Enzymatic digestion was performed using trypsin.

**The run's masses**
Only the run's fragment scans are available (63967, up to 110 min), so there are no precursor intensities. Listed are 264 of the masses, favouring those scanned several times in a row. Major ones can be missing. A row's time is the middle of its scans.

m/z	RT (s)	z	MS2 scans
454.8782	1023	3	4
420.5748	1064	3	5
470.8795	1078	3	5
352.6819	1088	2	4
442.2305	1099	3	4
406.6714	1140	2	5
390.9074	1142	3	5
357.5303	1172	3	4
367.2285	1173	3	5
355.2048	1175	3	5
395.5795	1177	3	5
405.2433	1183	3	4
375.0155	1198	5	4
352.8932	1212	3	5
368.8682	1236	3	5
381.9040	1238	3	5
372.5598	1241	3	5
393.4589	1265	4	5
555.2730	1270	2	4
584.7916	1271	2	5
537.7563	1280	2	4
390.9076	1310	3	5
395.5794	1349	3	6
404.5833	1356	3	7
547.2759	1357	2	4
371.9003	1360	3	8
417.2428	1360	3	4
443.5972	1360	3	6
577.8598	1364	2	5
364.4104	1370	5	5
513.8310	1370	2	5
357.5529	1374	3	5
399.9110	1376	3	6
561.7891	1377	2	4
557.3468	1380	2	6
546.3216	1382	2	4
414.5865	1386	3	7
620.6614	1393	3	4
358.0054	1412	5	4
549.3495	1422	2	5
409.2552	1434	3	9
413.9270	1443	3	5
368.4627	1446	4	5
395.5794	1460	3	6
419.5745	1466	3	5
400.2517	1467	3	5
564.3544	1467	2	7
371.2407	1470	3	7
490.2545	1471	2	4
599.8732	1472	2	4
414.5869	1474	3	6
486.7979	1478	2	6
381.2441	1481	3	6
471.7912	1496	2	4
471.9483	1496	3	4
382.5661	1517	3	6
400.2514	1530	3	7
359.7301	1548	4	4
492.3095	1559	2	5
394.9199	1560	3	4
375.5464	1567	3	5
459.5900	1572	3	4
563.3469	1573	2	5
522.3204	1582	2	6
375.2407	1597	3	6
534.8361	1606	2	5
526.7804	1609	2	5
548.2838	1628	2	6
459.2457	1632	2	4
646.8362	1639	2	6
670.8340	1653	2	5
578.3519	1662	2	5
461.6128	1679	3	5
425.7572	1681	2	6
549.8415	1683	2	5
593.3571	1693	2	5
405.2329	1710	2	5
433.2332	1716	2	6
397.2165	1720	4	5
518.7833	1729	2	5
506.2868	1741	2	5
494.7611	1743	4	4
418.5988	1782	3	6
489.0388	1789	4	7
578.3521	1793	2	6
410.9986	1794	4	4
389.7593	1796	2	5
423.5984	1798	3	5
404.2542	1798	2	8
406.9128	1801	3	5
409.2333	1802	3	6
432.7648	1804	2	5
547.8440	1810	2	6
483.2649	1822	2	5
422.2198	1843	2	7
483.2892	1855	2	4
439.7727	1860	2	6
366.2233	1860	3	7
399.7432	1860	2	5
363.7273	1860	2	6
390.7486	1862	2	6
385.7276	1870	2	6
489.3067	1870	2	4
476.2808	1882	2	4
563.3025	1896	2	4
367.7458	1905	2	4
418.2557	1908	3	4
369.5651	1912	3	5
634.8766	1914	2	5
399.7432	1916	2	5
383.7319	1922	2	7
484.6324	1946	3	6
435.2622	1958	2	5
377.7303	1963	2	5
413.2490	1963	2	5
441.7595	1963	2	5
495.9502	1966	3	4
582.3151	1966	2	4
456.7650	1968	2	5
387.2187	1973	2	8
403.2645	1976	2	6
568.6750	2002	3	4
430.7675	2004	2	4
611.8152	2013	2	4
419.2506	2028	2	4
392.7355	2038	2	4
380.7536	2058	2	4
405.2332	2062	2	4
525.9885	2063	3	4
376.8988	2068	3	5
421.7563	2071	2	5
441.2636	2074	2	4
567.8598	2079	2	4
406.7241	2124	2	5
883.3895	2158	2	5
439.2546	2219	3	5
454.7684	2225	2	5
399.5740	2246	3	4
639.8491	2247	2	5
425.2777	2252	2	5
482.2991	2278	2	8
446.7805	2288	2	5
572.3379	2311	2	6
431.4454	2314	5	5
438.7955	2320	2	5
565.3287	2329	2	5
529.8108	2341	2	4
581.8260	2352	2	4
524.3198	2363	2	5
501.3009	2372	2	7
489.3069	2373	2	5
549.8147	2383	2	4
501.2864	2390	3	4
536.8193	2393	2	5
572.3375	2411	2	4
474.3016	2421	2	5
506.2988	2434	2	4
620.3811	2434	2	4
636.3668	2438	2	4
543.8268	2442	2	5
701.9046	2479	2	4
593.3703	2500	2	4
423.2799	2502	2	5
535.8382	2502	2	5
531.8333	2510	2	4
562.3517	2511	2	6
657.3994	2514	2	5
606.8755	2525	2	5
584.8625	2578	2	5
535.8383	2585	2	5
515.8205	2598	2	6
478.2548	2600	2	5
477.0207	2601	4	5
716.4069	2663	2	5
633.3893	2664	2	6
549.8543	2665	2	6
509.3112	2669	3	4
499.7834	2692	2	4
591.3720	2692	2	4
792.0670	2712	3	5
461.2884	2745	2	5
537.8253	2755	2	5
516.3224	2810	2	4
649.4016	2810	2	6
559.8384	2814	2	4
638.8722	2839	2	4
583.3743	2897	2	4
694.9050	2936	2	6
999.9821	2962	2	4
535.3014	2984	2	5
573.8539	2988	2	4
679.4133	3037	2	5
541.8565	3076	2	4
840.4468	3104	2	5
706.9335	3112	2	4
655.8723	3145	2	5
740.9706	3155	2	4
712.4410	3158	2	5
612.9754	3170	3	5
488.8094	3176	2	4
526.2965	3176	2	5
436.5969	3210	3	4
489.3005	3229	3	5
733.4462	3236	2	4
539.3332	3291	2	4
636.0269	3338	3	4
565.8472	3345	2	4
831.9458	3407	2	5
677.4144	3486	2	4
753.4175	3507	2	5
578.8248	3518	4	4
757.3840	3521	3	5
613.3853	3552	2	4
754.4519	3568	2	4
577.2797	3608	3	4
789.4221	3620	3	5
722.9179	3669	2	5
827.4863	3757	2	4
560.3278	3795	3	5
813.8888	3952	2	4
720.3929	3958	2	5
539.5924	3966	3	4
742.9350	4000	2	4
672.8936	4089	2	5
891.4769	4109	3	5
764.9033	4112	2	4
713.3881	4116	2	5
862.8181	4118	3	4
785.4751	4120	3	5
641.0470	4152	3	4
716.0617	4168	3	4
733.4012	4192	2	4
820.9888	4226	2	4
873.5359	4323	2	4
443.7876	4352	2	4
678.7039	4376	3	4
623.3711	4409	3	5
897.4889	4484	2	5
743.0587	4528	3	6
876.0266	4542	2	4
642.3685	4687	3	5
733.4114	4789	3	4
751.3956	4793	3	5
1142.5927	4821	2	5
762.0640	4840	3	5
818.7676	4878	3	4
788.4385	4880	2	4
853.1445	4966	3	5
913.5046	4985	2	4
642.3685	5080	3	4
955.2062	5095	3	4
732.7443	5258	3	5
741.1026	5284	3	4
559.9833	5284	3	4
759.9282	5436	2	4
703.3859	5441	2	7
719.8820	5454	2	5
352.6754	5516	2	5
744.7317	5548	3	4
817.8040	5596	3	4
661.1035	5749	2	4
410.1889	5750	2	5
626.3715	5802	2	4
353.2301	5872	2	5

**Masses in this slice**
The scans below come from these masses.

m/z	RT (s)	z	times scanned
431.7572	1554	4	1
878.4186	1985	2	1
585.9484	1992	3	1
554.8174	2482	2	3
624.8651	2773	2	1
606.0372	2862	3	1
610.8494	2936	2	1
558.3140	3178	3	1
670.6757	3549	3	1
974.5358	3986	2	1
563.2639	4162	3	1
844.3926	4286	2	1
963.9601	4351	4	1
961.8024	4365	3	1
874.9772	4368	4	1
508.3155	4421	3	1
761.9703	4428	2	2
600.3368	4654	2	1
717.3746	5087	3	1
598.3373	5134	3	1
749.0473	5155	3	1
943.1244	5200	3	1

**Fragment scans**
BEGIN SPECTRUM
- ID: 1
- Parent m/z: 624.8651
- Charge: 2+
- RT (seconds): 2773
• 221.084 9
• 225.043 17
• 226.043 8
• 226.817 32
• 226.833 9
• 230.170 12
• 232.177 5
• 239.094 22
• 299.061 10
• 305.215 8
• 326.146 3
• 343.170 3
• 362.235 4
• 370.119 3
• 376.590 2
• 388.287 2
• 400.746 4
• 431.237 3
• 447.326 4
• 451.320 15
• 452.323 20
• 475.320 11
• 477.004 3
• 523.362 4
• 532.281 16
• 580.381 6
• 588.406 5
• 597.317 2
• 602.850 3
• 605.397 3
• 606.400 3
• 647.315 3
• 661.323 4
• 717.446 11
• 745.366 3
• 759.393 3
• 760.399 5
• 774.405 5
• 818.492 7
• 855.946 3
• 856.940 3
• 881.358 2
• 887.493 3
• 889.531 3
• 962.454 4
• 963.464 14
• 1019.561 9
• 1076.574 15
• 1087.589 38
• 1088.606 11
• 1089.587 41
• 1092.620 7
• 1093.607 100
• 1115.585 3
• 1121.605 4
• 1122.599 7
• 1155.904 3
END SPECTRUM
Ion assignments: {"y4": 431.237, "y5": 532.281, "y6": 661.323, "y7": 774.405, "y8": 887.493, "b1": 362.235, "b2": 475.320, "b3": 588.406, "b4": 717.446, "b5": 818.492, "b6": 889.531, "y3-17": 343.170, "a2": 447.326, "intact tag": 305.215}
Peptide matches: {"[TMTpro]-GIIETAQGR": "strong, 90%"}

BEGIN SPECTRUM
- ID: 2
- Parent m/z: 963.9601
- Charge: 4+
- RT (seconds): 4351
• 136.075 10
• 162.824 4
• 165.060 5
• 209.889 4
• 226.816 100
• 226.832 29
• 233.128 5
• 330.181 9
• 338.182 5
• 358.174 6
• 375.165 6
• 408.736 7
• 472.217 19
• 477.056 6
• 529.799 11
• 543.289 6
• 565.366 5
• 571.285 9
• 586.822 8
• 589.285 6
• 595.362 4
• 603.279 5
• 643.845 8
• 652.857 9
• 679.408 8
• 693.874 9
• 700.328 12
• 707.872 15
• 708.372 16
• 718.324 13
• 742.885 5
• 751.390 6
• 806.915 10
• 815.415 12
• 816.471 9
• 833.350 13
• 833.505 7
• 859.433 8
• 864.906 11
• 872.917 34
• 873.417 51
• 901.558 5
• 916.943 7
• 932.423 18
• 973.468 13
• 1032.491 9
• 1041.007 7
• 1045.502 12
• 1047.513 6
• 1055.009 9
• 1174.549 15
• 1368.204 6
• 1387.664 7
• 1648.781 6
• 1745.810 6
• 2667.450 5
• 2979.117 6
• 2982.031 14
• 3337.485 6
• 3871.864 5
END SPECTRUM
Ion assignments: {"y2": 338.182, "y4": 589.285, "y5": 718.324, "y6": 833.350, "y7": 932.423, "y8": 1045.502, "y9": 1174.549, "y11": 1387.664, "y14^2": 872.917, "b2": 565.366, "b3": 679.408, "b4": 816.471, "b4^2": 408.736, "b6^2": 529.799, "b7^2": 586.822, "b8^2": 643.845, "b9^2": 707.872, "b10^2": 751.390, "b11^2": 815.415, "b15^2": 973.468, "b16^2": 1055.009, "b10-17^2": 742.885, "b11-17^2": 806.915, "int(YPP)": 358.174, "int(PYN)": 375.165, "int(PPYN)": 472.217, "int(PPYNV)": 571.285, "int(PYNVE)": 603.279, "int(PPYNVE)": 700.328, "immonium Y": 136.075, "b9^2+i": 708.372, "y14^2+i": 873.417}
Peptide matches: {"[TMTpro]-LFNHLENNQSQSN[Deamidated]GGYPPYNVELVDENHYR": "strong, 85%"}

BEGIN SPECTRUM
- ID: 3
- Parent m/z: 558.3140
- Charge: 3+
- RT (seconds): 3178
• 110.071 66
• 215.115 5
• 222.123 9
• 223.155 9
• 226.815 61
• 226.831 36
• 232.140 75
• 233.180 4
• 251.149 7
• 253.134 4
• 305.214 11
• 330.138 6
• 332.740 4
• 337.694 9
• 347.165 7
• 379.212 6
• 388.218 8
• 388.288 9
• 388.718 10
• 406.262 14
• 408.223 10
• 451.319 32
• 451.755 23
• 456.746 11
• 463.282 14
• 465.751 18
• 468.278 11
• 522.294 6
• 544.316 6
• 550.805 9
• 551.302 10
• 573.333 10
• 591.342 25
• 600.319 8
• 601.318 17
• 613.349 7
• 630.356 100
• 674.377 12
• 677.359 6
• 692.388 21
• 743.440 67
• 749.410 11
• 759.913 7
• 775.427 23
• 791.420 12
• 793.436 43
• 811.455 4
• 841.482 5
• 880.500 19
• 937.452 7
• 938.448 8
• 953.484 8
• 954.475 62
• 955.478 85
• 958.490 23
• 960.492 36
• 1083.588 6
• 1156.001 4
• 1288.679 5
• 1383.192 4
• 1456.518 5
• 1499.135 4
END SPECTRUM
Ion assignments: {"y2": 232.140, "y3": 347.165, "y5": 573.333, "y6": 630.356, "y7": 743.440, "y8": 880.500, "b1": 406.262, "b2": 463.282, "b3": 591.342, "b4": 692.388, "b5": 793.436, "b6^2": 465.751, "b7^2": 522.294, "b8^2": 550.805, "y2-17": 215.115, "y3-17": 330.138, "b4-18": 674.377, "b5-18": 775.427, "b6-18^2": 456.746, "int(HL-28)": 223.155, "int(HL)": 251.149, "immonium H": 110.071, "intact tag": 305.214, "b8^2+i": 551.302}
Peptide matches: {"[TMTpro]-TGQTTHLGILDGR": "very strong, 99%"}

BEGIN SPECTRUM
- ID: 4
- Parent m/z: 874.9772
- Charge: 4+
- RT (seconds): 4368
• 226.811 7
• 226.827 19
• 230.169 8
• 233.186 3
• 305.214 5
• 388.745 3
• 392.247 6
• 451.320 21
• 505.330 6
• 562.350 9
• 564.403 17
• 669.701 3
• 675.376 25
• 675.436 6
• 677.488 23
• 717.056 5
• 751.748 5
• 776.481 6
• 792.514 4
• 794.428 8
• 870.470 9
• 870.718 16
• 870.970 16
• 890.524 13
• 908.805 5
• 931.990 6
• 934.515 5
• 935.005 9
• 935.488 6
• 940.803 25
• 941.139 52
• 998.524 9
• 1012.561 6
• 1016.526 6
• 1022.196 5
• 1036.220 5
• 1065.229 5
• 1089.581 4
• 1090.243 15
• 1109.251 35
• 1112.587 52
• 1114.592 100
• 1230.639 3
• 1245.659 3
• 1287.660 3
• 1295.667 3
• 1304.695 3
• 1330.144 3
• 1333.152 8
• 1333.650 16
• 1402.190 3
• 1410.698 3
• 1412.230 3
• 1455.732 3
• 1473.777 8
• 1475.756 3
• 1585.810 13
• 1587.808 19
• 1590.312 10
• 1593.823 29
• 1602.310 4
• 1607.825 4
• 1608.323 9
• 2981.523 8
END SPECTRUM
Ion assignments: {"y1": 451.320, "y2": 564.403, "y3": 677.488, "y4": 792.514, "y13^2": 934.515, "y14^2": 1012.561, "y14^3": 675.376, "y17^3": 794.428, "b1": 392.247, "b2": 505.330, "b3": 562.350, "b4": 675.436, "b5": 776.481, "b6": 890.524, "b9": 1245.659, "b11": 1473.777, "b16^3": 717.056, "b22^2": 1410.698, "b22^3": 940.803, "y19-17^2": 1295.667, "b19-17^2": 1230.639, "b20-17^2": 1287.660, "b22-17^2": 1402.190, "p-18^4": 870.470, "p-17^4": 870.718, "intact tag": 305.214, "p-17^4+i": 870.970, "b22^3+i": 941.139}
Peptide matches: {"[TMTpro]-SLGITNPEEIDRYSLRQEANNDILK[TMTpro]": "very strong, 99%"}

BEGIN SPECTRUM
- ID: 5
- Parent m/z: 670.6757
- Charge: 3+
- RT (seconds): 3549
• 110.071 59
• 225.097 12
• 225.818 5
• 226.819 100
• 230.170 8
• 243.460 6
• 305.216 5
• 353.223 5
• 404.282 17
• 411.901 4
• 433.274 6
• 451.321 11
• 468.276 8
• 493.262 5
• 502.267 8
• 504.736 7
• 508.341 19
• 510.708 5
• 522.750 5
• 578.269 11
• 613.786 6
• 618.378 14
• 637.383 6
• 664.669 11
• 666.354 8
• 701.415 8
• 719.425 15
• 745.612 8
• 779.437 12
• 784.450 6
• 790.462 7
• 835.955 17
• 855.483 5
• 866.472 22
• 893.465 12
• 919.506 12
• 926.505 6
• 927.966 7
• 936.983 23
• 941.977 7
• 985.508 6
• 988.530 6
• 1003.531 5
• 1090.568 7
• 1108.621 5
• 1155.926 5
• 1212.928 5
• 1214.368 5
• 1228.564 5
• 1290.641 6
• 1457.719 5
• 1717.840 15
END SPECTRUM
Ion assignments: {"y1": 451.321, "y2": 508.341, "y3": 637.383, "y4": 784.450, "y5": 855.483, "y11^2": 835.955, "y12^2": 893.465, "y13^2": 936.983, "b2": 225.097, "b8^2": 504.736, "b9^2": 578.269, "b10^2": 613.786, "y6-17^2": 493.262, "y13-18^2": 927.966, "p-18^3": 664.669, "immonium H": 110.071, "intact tag": 305.216}
Peptide matches: {"HSDWQRPTFAFEGK[TMTpro]": "very strong, 99%"}

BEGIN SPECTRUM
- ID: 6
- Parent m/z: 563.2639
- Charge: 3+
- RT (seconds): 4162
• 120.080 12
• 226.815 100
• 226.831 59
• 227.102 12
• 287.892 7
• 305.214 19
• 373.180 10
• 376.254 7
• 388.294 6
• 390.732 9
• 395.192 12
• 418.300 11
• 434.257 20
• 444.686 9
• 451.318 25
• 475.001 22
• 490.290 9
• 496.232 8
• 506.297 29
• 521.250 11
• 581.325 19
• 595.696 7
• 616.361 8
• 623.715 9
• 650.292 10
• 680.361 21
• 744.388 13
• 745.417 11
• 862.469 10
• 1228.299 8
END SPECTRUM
Ion assignments: {"y4": 521.250, "y5": 650.292, "b1": 434.257, "b2": 581.325, "b3": 744.388, "y3-17": 373.180, "immonium F": 120.080, "intact tag": 305.214}
Peptide matches: {"[TMTpro]-EFYFM[Oxidation]EMNTR": "very strong, 99%"}

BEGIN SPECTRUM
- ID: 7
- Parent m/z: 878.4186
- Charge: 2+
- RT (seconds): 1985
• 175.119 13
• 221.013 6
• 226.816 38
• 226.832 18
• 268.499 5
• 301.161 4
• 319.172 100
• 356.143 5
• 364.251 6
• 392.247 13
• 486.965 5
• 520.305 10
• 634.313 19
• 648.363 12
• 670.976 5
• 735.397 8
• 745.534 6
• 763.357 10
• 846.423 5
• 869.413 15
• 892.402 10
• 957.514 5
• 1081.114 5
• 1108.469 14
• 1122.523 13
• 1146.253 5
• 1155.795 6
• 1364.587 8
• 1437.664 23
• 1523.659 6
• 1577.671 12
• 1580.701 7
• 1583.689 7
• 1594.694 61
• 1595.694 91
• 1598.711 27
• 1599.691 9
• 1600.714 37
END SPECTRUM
Ion assignments: {"y1": 175.119, "y3": 319.172, "y6": 634.313, "y7": 763.357, "y8": 892.402, "y10": 1108.469, "y12": 1364.587, "b1": 392.247, "b2": 520.305, "b3": 648.363, "b4": 735.397, "b7": 1122.523, "b10": 1437.664, "y3-18": 301.161, "b5-18": 846.423, "a1": 364.251, "p-18^2": 869.413}
Peptide matches: {"[TMTpro]-SQQSEEESLDGSR": "very strong, 99%"}

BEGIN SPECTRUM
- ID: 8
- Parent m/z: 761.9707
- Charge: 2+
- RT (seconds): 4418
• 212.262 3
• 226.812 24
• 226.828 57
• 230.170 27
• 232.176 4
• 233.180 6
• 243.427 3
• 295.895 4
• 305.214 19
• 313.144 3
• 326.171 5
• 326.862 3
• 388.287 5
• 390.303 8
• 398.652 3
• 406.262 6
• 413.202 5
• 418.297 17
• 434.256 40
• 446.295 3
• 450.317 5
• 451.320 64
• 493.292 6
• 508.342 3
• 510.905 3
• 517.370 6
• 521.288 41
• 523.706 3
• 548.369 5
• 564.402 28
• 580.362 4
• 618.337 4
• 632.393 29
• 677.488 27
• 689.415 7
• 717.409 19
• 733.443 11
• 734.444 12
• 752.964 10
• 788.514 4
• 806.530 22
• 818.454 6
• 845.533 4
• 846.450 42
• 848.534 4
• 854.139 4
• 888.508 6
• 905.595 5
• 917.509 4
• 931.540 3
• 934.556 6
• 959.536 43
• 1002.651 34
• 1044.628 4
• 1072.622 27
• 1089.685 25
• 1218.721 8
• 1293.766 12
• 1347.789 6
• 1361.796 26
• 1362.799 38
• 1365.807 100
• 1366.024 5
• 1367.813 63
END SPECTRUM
Ion assignments: {"y1": 451.320, "y2": 564.402, "y3": 677.488, "y4": 806.530, "y5": 905.595, "y6": 1002.651, "y7": 1089.685, "b1": 434.256, "b2": 521.288, "b3": 618.337, "b4": 717.409, "b5": 846.450, "b6": 959.536, "b7": 1072.622, "y4-18": 788.514, "a1": 406.262, "a2": 493.292, "a4": 689.415, "a5": 818.454, "a6": 931.540, "a7": 1044.628, "p-18^2": 752.964, "int(PVE)": 326.171, "int(SPVE)": 413.202, "intact tag": 305.214}
Peptide matches: {"[TMTpro]-ESPVELLK[TMTpro]": "very strong, 99%"}

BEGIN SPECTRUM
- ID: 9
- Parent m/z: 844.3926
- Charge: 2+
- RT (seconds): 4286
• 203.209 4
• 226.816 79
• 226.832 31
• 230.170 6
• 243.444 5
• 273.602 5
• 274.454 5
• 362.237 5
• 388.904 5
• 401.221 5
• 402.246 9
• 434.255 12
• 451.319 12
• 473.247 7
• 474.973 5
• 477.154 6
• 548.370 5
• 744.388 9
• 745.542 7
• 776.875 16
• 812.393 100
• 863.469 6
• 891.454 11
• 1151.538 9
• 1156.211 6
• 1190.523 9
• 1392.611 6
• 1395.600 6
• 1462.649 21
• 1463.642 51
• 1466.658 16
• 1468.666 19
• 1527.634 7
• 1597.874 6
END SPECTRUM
Ion assignments: {"b1": 434.255, "b3": 744.388, "b4": 891.454, "b6": 1151.538, "y4-64": 473.247, "y9-64": 1190.523, "b8-17": 1395.600, "p-64^2": 812.393}
Peptide matches: {"[TMTpro]-EFYFMEM[Oxidation]NTR": "moderate, 80%", "[TMTpro]-EFYFM[Oxidation]EMNTR": "very weak, 5%"}
The doubt is over which residue is modified.

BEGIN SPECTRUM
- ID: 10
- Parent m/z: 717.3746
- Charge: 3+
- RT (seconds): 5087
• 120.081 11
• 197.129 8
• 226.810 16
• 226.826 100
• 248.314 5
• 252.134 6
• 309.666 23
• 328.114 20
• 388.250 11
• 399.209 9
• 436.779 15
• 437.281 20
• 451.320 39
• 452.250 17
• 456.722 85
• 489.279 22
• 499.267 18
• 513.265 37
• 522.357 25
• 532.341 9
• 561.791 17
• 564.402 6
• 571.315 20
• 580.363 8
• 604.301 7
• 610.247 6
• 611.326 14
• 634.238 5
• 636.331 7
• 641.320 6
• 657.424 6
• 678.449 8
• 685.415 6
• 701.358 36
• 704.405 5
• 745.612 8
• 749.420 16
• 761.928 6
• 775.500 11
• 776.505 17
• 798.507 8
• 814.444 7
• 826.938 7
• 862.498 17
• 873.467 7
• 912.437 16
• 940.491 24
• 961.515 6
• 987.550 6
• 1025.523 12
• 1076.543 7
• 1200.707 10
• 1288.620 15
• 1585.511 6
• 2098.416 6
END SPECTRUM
Ion assignments: {"y4": 489.279, "y5": 604.301, "y6": 701.358, "y7": 814.444, "y8": 961.515, "y9": 1076.543, "y11": 1288.620, "b1": 452.250, "b3": 636.331, "b4": 749.420, "b5": 862.498, "y7-17^2": 399.209, "b5-64": 798.507, "int(PDD)": 328.114, "immonium F": 120.081}
Peptide matches: {"[TMTpro]-M[Oxidation]PSLLPDDFIPDVNTR": "very strong, 99%"}

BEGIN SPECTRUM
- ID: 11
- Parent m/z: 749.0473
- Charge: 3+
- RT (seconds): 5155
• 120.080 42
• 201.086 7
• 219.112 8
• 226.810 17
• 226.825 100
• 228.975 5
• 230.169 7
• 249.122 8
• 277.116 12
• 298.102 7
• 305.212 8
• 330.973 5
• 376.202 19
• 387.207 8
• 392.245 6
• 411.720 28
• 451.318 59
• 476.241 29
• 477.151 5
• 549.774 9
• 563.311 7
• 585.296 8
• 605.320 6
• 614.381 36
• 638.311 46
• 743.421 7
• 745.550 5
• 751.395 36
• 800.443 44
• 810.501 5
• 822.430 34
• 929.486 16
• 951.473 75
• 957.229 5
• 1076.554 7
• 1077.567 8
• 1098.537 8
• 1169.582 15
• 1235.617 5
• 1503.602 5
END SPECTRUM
Ion assignments: {"y1": 451.318, "y2": 614.381, "y3": 743.421, "y4": 800.443, "y5": 929.486, "y6": 1076.554, "b1": 392.245, "b3": 638.311, "b4": 751.395, "b5": 822.430, "b6": 951.473, "b7": 1098.537, "b8": 1169.582, "int(AE)": 201.086, "int(FA)": 219.112, "int(EF-28)": 249.122, "int(EF)": 277.116, "immonium F": 120.080, "intact tag": 305.212, "y6+i": 1077.567}
Peptide matches: {"[TMTpro]-SMDLAEFAFEGEYK[TMTpro]": "very strong, 99%"}

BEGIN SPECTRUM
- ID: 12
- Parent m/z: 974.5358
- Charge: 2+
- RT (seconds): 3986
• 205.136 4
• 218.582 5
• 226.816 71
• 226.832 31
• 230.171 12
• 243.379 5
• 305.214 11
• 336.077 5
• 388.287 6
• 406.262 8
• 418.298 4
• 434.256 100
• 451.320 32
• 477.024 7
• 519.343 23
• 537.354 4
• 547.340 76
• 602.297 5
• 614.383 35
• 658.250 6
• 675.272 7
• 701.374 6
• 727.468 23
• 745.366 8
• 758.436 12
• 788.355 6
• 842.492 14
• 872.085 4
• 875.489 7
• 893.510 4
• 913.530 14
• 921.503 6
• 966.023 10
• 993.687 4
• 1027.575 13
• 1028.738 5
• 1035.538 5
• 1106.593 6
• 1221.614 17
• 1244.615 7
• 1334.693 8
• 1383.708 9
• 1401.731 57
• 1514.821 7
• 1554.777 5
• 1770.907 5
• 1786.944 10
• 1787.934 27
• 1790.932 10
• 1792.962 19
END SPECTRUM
Ion assignments: {"y1": 451.320, "y2": 614.383, "y3": 727.468, "y4": 842.492, "y5": 913.530, "y6": 1027.575, "y9": 1401.731, "y9^2": 701.374, "y10": 1514.821, "b1": 434.256, "b2": 547.340, "b4": 758.436, "b5": 921.503, "b6": 1035.538, "b7": 1106.593, "b8": 1221.614, "b9": 1334.693, "y9-18": 1383.708, "a1": 406.262, "a2": 519.343, "a5": 893.510, "p-17^2": 966.023, "int(PNYNAD)": 675.272, "intact tag": 305.214}
Peptide matches: {"[TMTpro]-EIPNYNADLYK[TMTpro]": "very strong, 99%"}

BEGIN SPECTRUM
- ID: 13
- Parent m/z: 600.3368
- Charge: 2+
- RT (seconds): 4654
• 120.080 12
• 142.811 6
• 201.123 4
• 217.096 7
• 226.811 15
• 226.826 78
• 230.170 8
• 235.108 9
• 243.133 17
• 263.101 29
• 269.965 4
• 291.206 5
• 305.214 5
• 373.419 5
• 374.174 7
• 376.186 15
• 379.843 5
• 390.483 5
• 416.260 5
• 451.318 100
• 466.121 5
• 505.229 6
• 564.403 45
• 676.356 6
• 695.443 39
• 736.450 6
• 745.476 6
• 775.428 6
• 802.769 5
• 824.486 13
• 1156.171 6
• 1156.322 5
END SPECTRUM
Ion assignments: {"y1": 451.318, "y2": 564.403, "y3": 695.443, "y4": 824.486, "b2": 263.101, "b3": 376.186, "b4": 505.229, "a2": 235.108, "int(LE)": 243.133, "int(LEM)": 374.174, "immonium F": 120.080, "intact tag": 305.214}
Peptide matches: {"FDLEMLK[TMTpro]": "very strong, 98%"}

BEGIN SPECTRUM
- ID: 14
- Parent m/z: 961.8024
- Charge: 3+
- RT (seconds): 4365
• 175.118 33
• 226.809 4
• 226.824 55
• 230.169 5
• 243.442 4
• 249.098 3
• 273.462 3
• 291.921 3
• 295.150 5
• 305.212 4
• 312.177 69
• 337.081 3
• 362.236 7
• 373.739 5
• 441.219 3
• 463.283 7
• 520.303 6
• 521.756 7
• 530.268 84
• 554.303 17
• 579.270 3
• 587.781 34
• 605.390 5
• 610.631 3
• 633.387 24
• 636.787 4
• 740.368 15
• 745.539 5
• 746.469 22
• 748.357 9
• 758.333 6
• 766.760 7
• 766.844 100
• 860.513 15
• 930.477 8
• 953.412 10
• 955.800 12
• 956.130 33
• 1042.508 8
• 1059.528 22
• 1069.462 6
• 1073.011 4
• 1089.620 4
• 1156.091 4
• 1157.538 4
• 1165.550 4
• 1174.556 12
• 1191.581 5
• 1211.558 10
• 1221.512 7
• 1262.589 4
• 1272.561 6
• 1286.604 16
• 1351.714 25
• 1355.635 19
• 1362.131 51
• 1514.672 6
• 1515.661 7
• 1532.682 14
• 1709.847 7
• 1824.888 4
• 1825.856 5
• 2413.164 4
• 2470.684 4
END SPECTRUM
Ion assignments: {"y1": 175.118, "y2": 312.177, "y3": 441.219, "y4": 554.303, "y6": 740.368, "y8": 1059.528, "y8^2": 530.268, "y9": 1174.556, "y9^2": 587.781, "y12": 1532.682, "y12^2": 766.844, "y17^2": 1069.462, "b1": 362.236, "b2": 463.283, "b3": 520.303, "b4": 633.387, "b5": 746.469, "b6": 860.513, "b8": 1089.620, "b10": 1351.714, "b13": 1709.847, "b18^2": 1165.550, "b20^2": 1286.604, "y2-17": 295.150, "y8-17": 1042.508, "y8-17^2": 521.756, "y9-17": 1157.538, "y9-17^2": 579.270, "y10-17": 1272.561, "y10-17^2": 636.787, "y12-18": 1514.672, "y12-17": 1515.661, "y12-17^2": 758.333, "y15-17^2": 953.412, "a4": 605.390, "p-18^3": 955.800, "p-17^3": 956.130, "intact tag": 305.212}
Peptide matches: {"[TMTpro]-GTGLLNTQFDGWDDYRGEIEHR": "very strong, 99%"}

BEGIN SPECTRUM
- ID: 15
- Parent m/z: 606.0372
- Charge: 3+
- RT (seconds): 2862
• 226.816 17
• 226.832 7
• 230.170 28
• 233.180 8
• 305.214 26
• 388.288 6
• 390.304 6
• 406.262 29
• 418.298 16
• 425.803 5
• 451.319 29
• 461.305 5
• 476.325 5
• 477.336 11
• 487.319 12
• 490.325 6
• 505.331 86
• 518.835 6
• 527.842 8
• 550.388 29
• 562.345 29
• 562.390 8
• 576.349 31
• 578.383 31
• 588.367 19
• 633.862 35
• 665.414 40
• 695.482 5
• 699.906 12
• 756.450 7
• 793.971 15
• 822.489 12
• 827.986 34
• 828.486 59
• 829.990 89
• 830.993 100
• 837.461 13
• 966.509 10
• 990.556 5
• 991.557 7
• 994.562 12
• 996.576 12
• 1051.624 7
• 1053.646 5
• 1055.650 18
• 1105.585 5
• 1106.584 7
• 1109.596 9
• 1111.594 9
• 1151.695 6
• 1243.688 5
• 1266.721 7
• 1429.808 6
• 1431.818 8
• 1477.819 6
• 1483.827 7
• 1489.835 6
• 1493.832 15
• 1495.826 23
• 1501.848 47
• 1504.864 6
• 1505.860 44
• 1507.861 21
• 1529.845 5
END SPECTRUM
Ion assignments: {"y1": 451.319, "y2": 550.388, "y3": 665.414, "y5": 837.461, "y6": 966.509, "y7^2": 699.906, "b1": 418.298, "b2^2": 425.803, "b3^2": 490.325, "b4^2": 518.835, "b5": 1151.695, "b5^2": 576.349, "b6": 1266.721, "b6^2": 633.862, "a1": 390.304, "intact tag": 305.214}
Peptide matches: {"[TMTpro]-IK[TMTpro]EGN[Deamidated]DVK[TMTpro]": "very strong, 99%"}

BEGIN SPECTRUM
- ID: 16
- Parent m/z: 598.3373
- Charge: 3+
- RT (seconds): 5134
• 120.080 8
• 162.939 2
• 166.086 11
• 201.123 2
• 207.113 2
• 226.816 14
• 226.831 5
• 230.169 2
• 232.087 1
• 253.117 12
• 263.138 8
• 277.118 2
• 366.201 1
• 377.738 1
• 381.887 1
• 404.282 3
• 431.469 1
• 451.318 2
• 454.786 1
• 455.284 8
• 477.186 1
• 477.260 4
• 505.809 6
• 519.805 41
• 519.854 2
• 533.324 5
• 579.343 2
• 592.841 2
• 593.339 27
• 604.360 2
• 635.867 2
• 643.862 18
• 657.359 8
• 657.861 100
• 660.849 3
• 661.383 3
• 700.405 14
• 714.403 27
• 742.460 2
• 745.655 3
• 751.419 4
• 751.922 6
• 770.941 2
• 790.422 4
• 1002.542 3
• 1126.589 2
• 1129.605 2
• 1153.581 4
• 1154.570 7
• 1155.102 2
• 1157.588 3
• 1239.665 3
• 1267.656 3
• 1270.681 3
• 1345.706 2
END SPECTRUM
Ion assignments: {"y1": 166.086, "y2": 253.117, "y3": 366.201, "b2": 477.260, "b3^2": 455.284, "b4^2": 519.805, "b5^2": 593.339, "b6^2": 657.861, "b7^2": 714.403, "b8^2": 770.941, "int(IS)": 201.123, "int(EF)": 277.118, "immonium F": 120.080}
Peptide matches: {"[TMTpro]-GDK[TMTpro]EFEIISF": "very strong, 99%"}

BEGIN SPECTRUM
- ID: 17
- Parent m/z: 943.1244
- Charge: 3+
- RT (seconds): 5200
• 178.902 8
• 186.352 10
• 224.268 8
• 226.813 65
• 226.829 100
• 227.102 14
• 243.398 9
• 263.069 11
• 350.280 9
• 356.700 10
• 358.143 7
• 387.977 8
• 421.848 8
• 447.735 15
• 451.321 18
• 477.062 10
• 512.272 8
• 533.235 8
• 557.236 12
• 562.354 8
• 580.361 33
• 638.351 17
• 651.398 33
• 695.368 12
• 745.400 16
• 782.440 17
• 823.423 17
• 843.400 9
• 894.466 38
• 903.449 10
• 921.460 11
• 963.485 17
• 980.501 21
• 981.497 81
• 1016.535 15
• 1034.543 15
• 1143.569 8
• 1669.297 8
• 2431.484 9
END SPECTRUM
Ion assignments: {"y1": 451.321, "y2": 580.361, "y3": 651.398, "y4": 782.440, "y7": 1143.569, "b3": 638.351, "b4": 695.368, "b5": 823.423, "b6": 894.466, "b7": 981.497, "y2-18": 562.354, "y6-64": 980.501, "b7-18": 963.485, "int(PE)": 227.102, "int(DM[Oxidation])": 263.069, "int(PEM)": 358.143, "int(PEMAQ)": 557.236}
Peptide matches: {"[TMTpro]-DAFGQASPEMAQFVDM[Oxidation]MAEK[TMTpro]": "strong, 95%"}

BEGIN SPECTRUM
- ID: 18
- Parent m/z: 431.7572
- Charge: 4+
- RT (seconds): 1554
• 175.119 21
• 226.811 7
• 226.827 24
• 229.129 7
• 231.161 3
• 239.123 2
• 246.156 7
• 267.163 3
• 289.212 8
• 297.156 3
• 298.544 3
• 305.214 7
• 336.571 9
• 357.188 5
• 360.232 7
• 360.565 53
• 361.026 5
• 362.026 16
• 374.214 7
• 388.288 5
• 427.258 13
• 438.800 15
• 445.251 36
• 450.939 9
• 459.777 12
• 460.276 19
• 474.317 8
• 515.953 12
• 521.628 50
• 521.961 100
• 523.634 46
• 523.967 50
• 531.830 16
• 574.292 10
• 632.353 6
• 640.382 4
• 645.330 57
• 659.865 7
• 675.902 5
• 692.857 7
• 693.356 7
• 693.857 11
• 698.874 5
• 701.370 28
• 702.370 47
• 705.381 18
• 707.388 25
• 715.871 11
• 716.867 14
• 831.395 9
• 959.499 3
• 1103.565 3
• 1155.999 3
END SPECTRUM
Ion assignments: {"y1": 175.119, "y2": 246.156, "y3": 374.214, "y4": 445.251, "y5": 574.292, "y6": 645.330, "y8": 831.395, "y9^2": 632.353, "b1^2": 231.161, "b2^3": 298.544, "b4^3": 360.565, "b6^2": 640.382, "b6^3": 427.258, "b7^2": 675.902, "b7^3": 450.939, "y2-17": 229.129, "y3-17": 357.188, "b2-17^2": 438.800, "b3-17^2": 474.317, "b4-17^2": 531.830, "intact tag": 305.214}
Peptide matches: {"[TMTpro]-RK[TMTpro]ADAEAQAR": "very strong, 99%"}

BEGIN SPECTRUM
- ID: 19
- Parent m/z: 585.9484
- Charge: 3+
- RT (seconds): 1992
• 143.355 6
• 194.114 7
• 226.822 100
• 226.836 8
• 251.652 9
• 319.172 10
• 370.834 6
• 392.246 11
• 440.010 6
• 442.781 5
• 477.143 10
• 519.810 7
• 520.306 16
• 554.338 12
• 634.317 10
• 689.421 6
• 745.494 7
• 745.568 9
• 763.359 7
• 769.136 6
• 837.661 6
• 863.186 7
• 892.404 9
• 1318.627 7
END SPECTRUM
Same neutral mass as scan 7, in a different charge state and at about the same time. The peaks in common include scan 7's b1, b2, y3, y6, y7 and y8.
Ion assignments: {"y3": 319.172, "y6": 634.317, "y7": 763.359, "y8": 892.404, "b1": 392.246, "b2": 520.306}
Peptide matches: {"[TMTpro]-SQQSEEESLDGSR": "very strong, 99%"}

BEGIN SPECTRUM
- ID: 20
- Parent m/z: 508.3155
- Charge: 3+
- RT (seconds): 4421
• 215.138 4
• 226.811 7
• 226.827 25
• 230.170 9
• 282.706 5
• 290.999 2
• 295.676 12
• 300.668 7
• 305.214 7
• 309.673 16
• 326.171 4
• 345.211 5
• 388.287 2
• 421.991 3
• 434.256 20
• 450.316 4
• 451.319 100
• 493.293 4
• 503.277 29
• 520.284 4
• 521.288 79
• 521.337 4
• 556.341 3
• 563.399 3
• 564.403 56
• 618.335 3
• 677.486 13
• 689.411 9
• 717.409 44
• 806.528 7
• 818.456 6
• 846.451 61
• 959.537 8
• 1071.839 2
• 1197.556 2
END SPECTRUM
Same neutral mass as scan 8, in a different charge state and at about the same time. The peaks in common include that scan's b3, b4, b5, b6, y1, y2, y3 and y4.
Ion assignments: {"y1": 451.319, "y2": 564.403, "y2^2": 282.706, "y3": 677.486, "y4": 806.528, "b1": 434.256, "b2": 521.288, "b3": 618.335, "b4": 717.409, "b5": 846.451, "b6": 959.537, "b2-18": 503.277, "a2": 493.293, "a4": 689.411, "a5": 818.456, "int(PVE)": 326.171, "intact tag": 305.214}
Peptide matches: {"[TMTpro]-ESPVELLK[TMTpro]": "very strong, 99%"}

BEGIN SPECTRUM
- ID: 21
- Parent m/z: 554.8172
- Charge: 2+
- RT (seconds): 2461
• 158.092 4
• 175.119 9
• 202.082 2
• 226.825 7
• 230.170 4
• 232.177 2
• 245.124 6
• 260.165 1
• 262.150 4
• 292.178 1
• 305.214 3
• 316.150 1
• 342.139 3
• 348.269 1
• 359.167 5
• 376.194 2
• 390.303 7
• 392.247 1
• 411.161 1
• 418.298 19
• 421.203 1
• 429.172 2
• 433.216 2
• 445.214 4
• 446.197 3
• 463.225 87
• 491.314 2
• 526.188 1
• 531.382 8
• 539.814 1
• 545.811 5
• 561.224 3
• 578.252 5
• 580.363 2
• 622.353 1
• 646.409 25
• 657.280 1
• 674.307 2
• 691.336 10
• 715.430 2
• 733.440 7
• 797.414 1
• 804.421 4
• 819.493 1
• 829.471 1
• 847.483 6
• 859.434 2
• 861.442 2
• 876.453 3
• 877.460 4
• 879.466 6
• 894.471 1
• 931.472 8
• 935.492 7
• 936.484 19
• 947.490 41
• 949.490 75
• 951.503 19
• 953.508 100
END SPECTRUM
Ion assignments: {"y1": 175.119, "y2": 262.150, "y3": 376.194, "y4": 463.225, "y5": 578.252, "y6": 691.336, "b1": 418.298, "b2": 531.382, "b3": 646.409, "b4": 733.440, "b5": 847.483, "y1-17": 158.092, "y2-17": 245.124, "y3-17": 359.167, "y4-18": 445.214, "y4-17": 446.197, "y5-17": 561.224, "y6-17": 674.307, "b4-18": 715.430, "b5-18": 829.471, "a1": 390.303, "a5": 819.493, "p-18^2": 545.811, "int(SN)": 202.082, "int(IDS)": 316.150, "intact tag": 305.214}
Peptide matches: {"[TMTpro]-IIDSNSR": "very strong, 99%"}

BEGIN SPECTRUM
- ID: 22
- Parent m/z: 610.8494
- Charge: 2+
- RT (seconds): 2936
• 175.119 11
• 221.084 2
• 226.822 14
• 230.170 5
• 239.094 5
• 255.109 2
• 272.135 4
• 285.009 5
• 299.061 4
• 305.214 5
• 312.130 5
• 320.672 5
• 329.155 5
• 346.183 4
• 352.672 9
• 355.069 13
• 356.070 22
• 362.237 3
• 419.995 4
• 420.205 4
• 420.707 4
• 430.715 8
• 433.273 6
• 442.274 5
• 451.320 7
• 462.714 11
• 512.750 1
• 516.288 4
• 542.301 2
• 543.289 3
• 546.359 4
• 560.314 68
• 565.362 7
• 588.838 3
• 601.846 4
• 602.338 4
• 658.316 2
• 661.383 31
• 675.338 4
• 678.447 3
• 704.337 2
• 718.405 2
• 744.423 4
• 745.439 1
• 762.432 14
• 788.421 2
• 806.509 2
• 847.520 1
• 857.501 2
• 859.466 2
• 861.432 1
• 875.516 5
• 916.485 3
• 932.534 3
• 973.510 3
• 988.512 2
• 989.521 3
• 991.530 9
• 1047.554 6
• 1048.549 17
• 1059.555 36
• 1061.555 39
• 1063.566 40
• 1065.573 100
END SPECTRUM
Ion assignments: {"y1": 175.119, "y3": 346.183, "y5": 560.314, "y6": 675.338, "y7": 788.421, "y8": 859.466, "b1": 362.237, "b2": 433.273, "b3": 546.359, "b4": 661.383, "b5": 762.432, "b6": 875.516, "b7": 932.534, "y2-17": 272.135, "y3-17": 329.155, "y5-18": 542.301, "y5-17": 543.289, "y6-17": 658.316, "b5-18": 744.423, "b6-18": 857.501, "a6": 847.520, "p-18^2": 601.846, "p-17^2": 602.338, "intact tag": 305.214}
Peptide matches: {"[TMTpro]-GALDTLGNR": "very strong, 99%"}

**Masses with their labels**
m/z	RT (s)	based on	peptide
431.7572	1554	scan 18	[TMTpro]-RK[TMTpro]ADAEAQAR
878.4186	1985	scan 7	[TMTpro]-SQQSEEESLDGSR
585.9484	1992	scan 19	[TMTpro]-SQQSEEESLDGSR
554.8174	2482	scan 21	[TMTpro]-IIDSNSR
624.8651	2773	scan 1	[TMTpro]-GIIETAQGR
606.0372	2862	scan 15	[TMTpro]-IK[TMTpro]EGN[Deamidated]DVK[TMTpro]
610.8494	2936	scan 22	[TMTpro]-GALDTLGNR
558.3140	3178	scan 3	[TMTpro]-TGQTTHLGILDGR
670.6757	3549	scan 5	HSDWQRPTFAFEGK[TMTpro]
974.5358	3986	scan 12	[TMTpro]-EIPNYNADLYK[TMTpro]
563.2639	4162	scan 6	[TMTpro]-EFYFM[Oxidation]EMNTR
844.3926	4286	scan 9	[TMTpro]-EFYFMEM[Oxidation]NTR (site uncertain)
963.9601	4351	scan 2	[TMTpro]-LFNHLENNQSQSN[Deamidated]GGYPPYNVELVDENHYR
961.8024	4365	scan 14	[TMTpro]-GTGLLNTQFDGWDDYRGEIEHR
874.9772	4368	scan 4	[TMTpro]-SLGITNPEEIDRYSLRQEANNDILK[TMTpro]
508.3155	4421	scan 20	[TMTpro]-ESPVELLK[TMTpro]
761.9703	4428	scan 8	[TMTpro]-ESPVELLK[TMTpro]
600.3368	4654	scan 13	FDLEMLK[TMTpro]
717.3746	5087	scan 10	[TMTpro]-M[Oxidation]PSLLPDDFIPDVNTR
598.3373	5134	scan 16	[TMTpro]-GDK[TMTpro]EFEIISF
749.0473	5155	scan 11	[TMTpro]-SMDLAEFAFEGEYK[TMTpro]
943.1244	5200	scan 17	[TMTpro]-DAFGQASPEMAQFVDM[Oxidation]MAEK[TMTpro]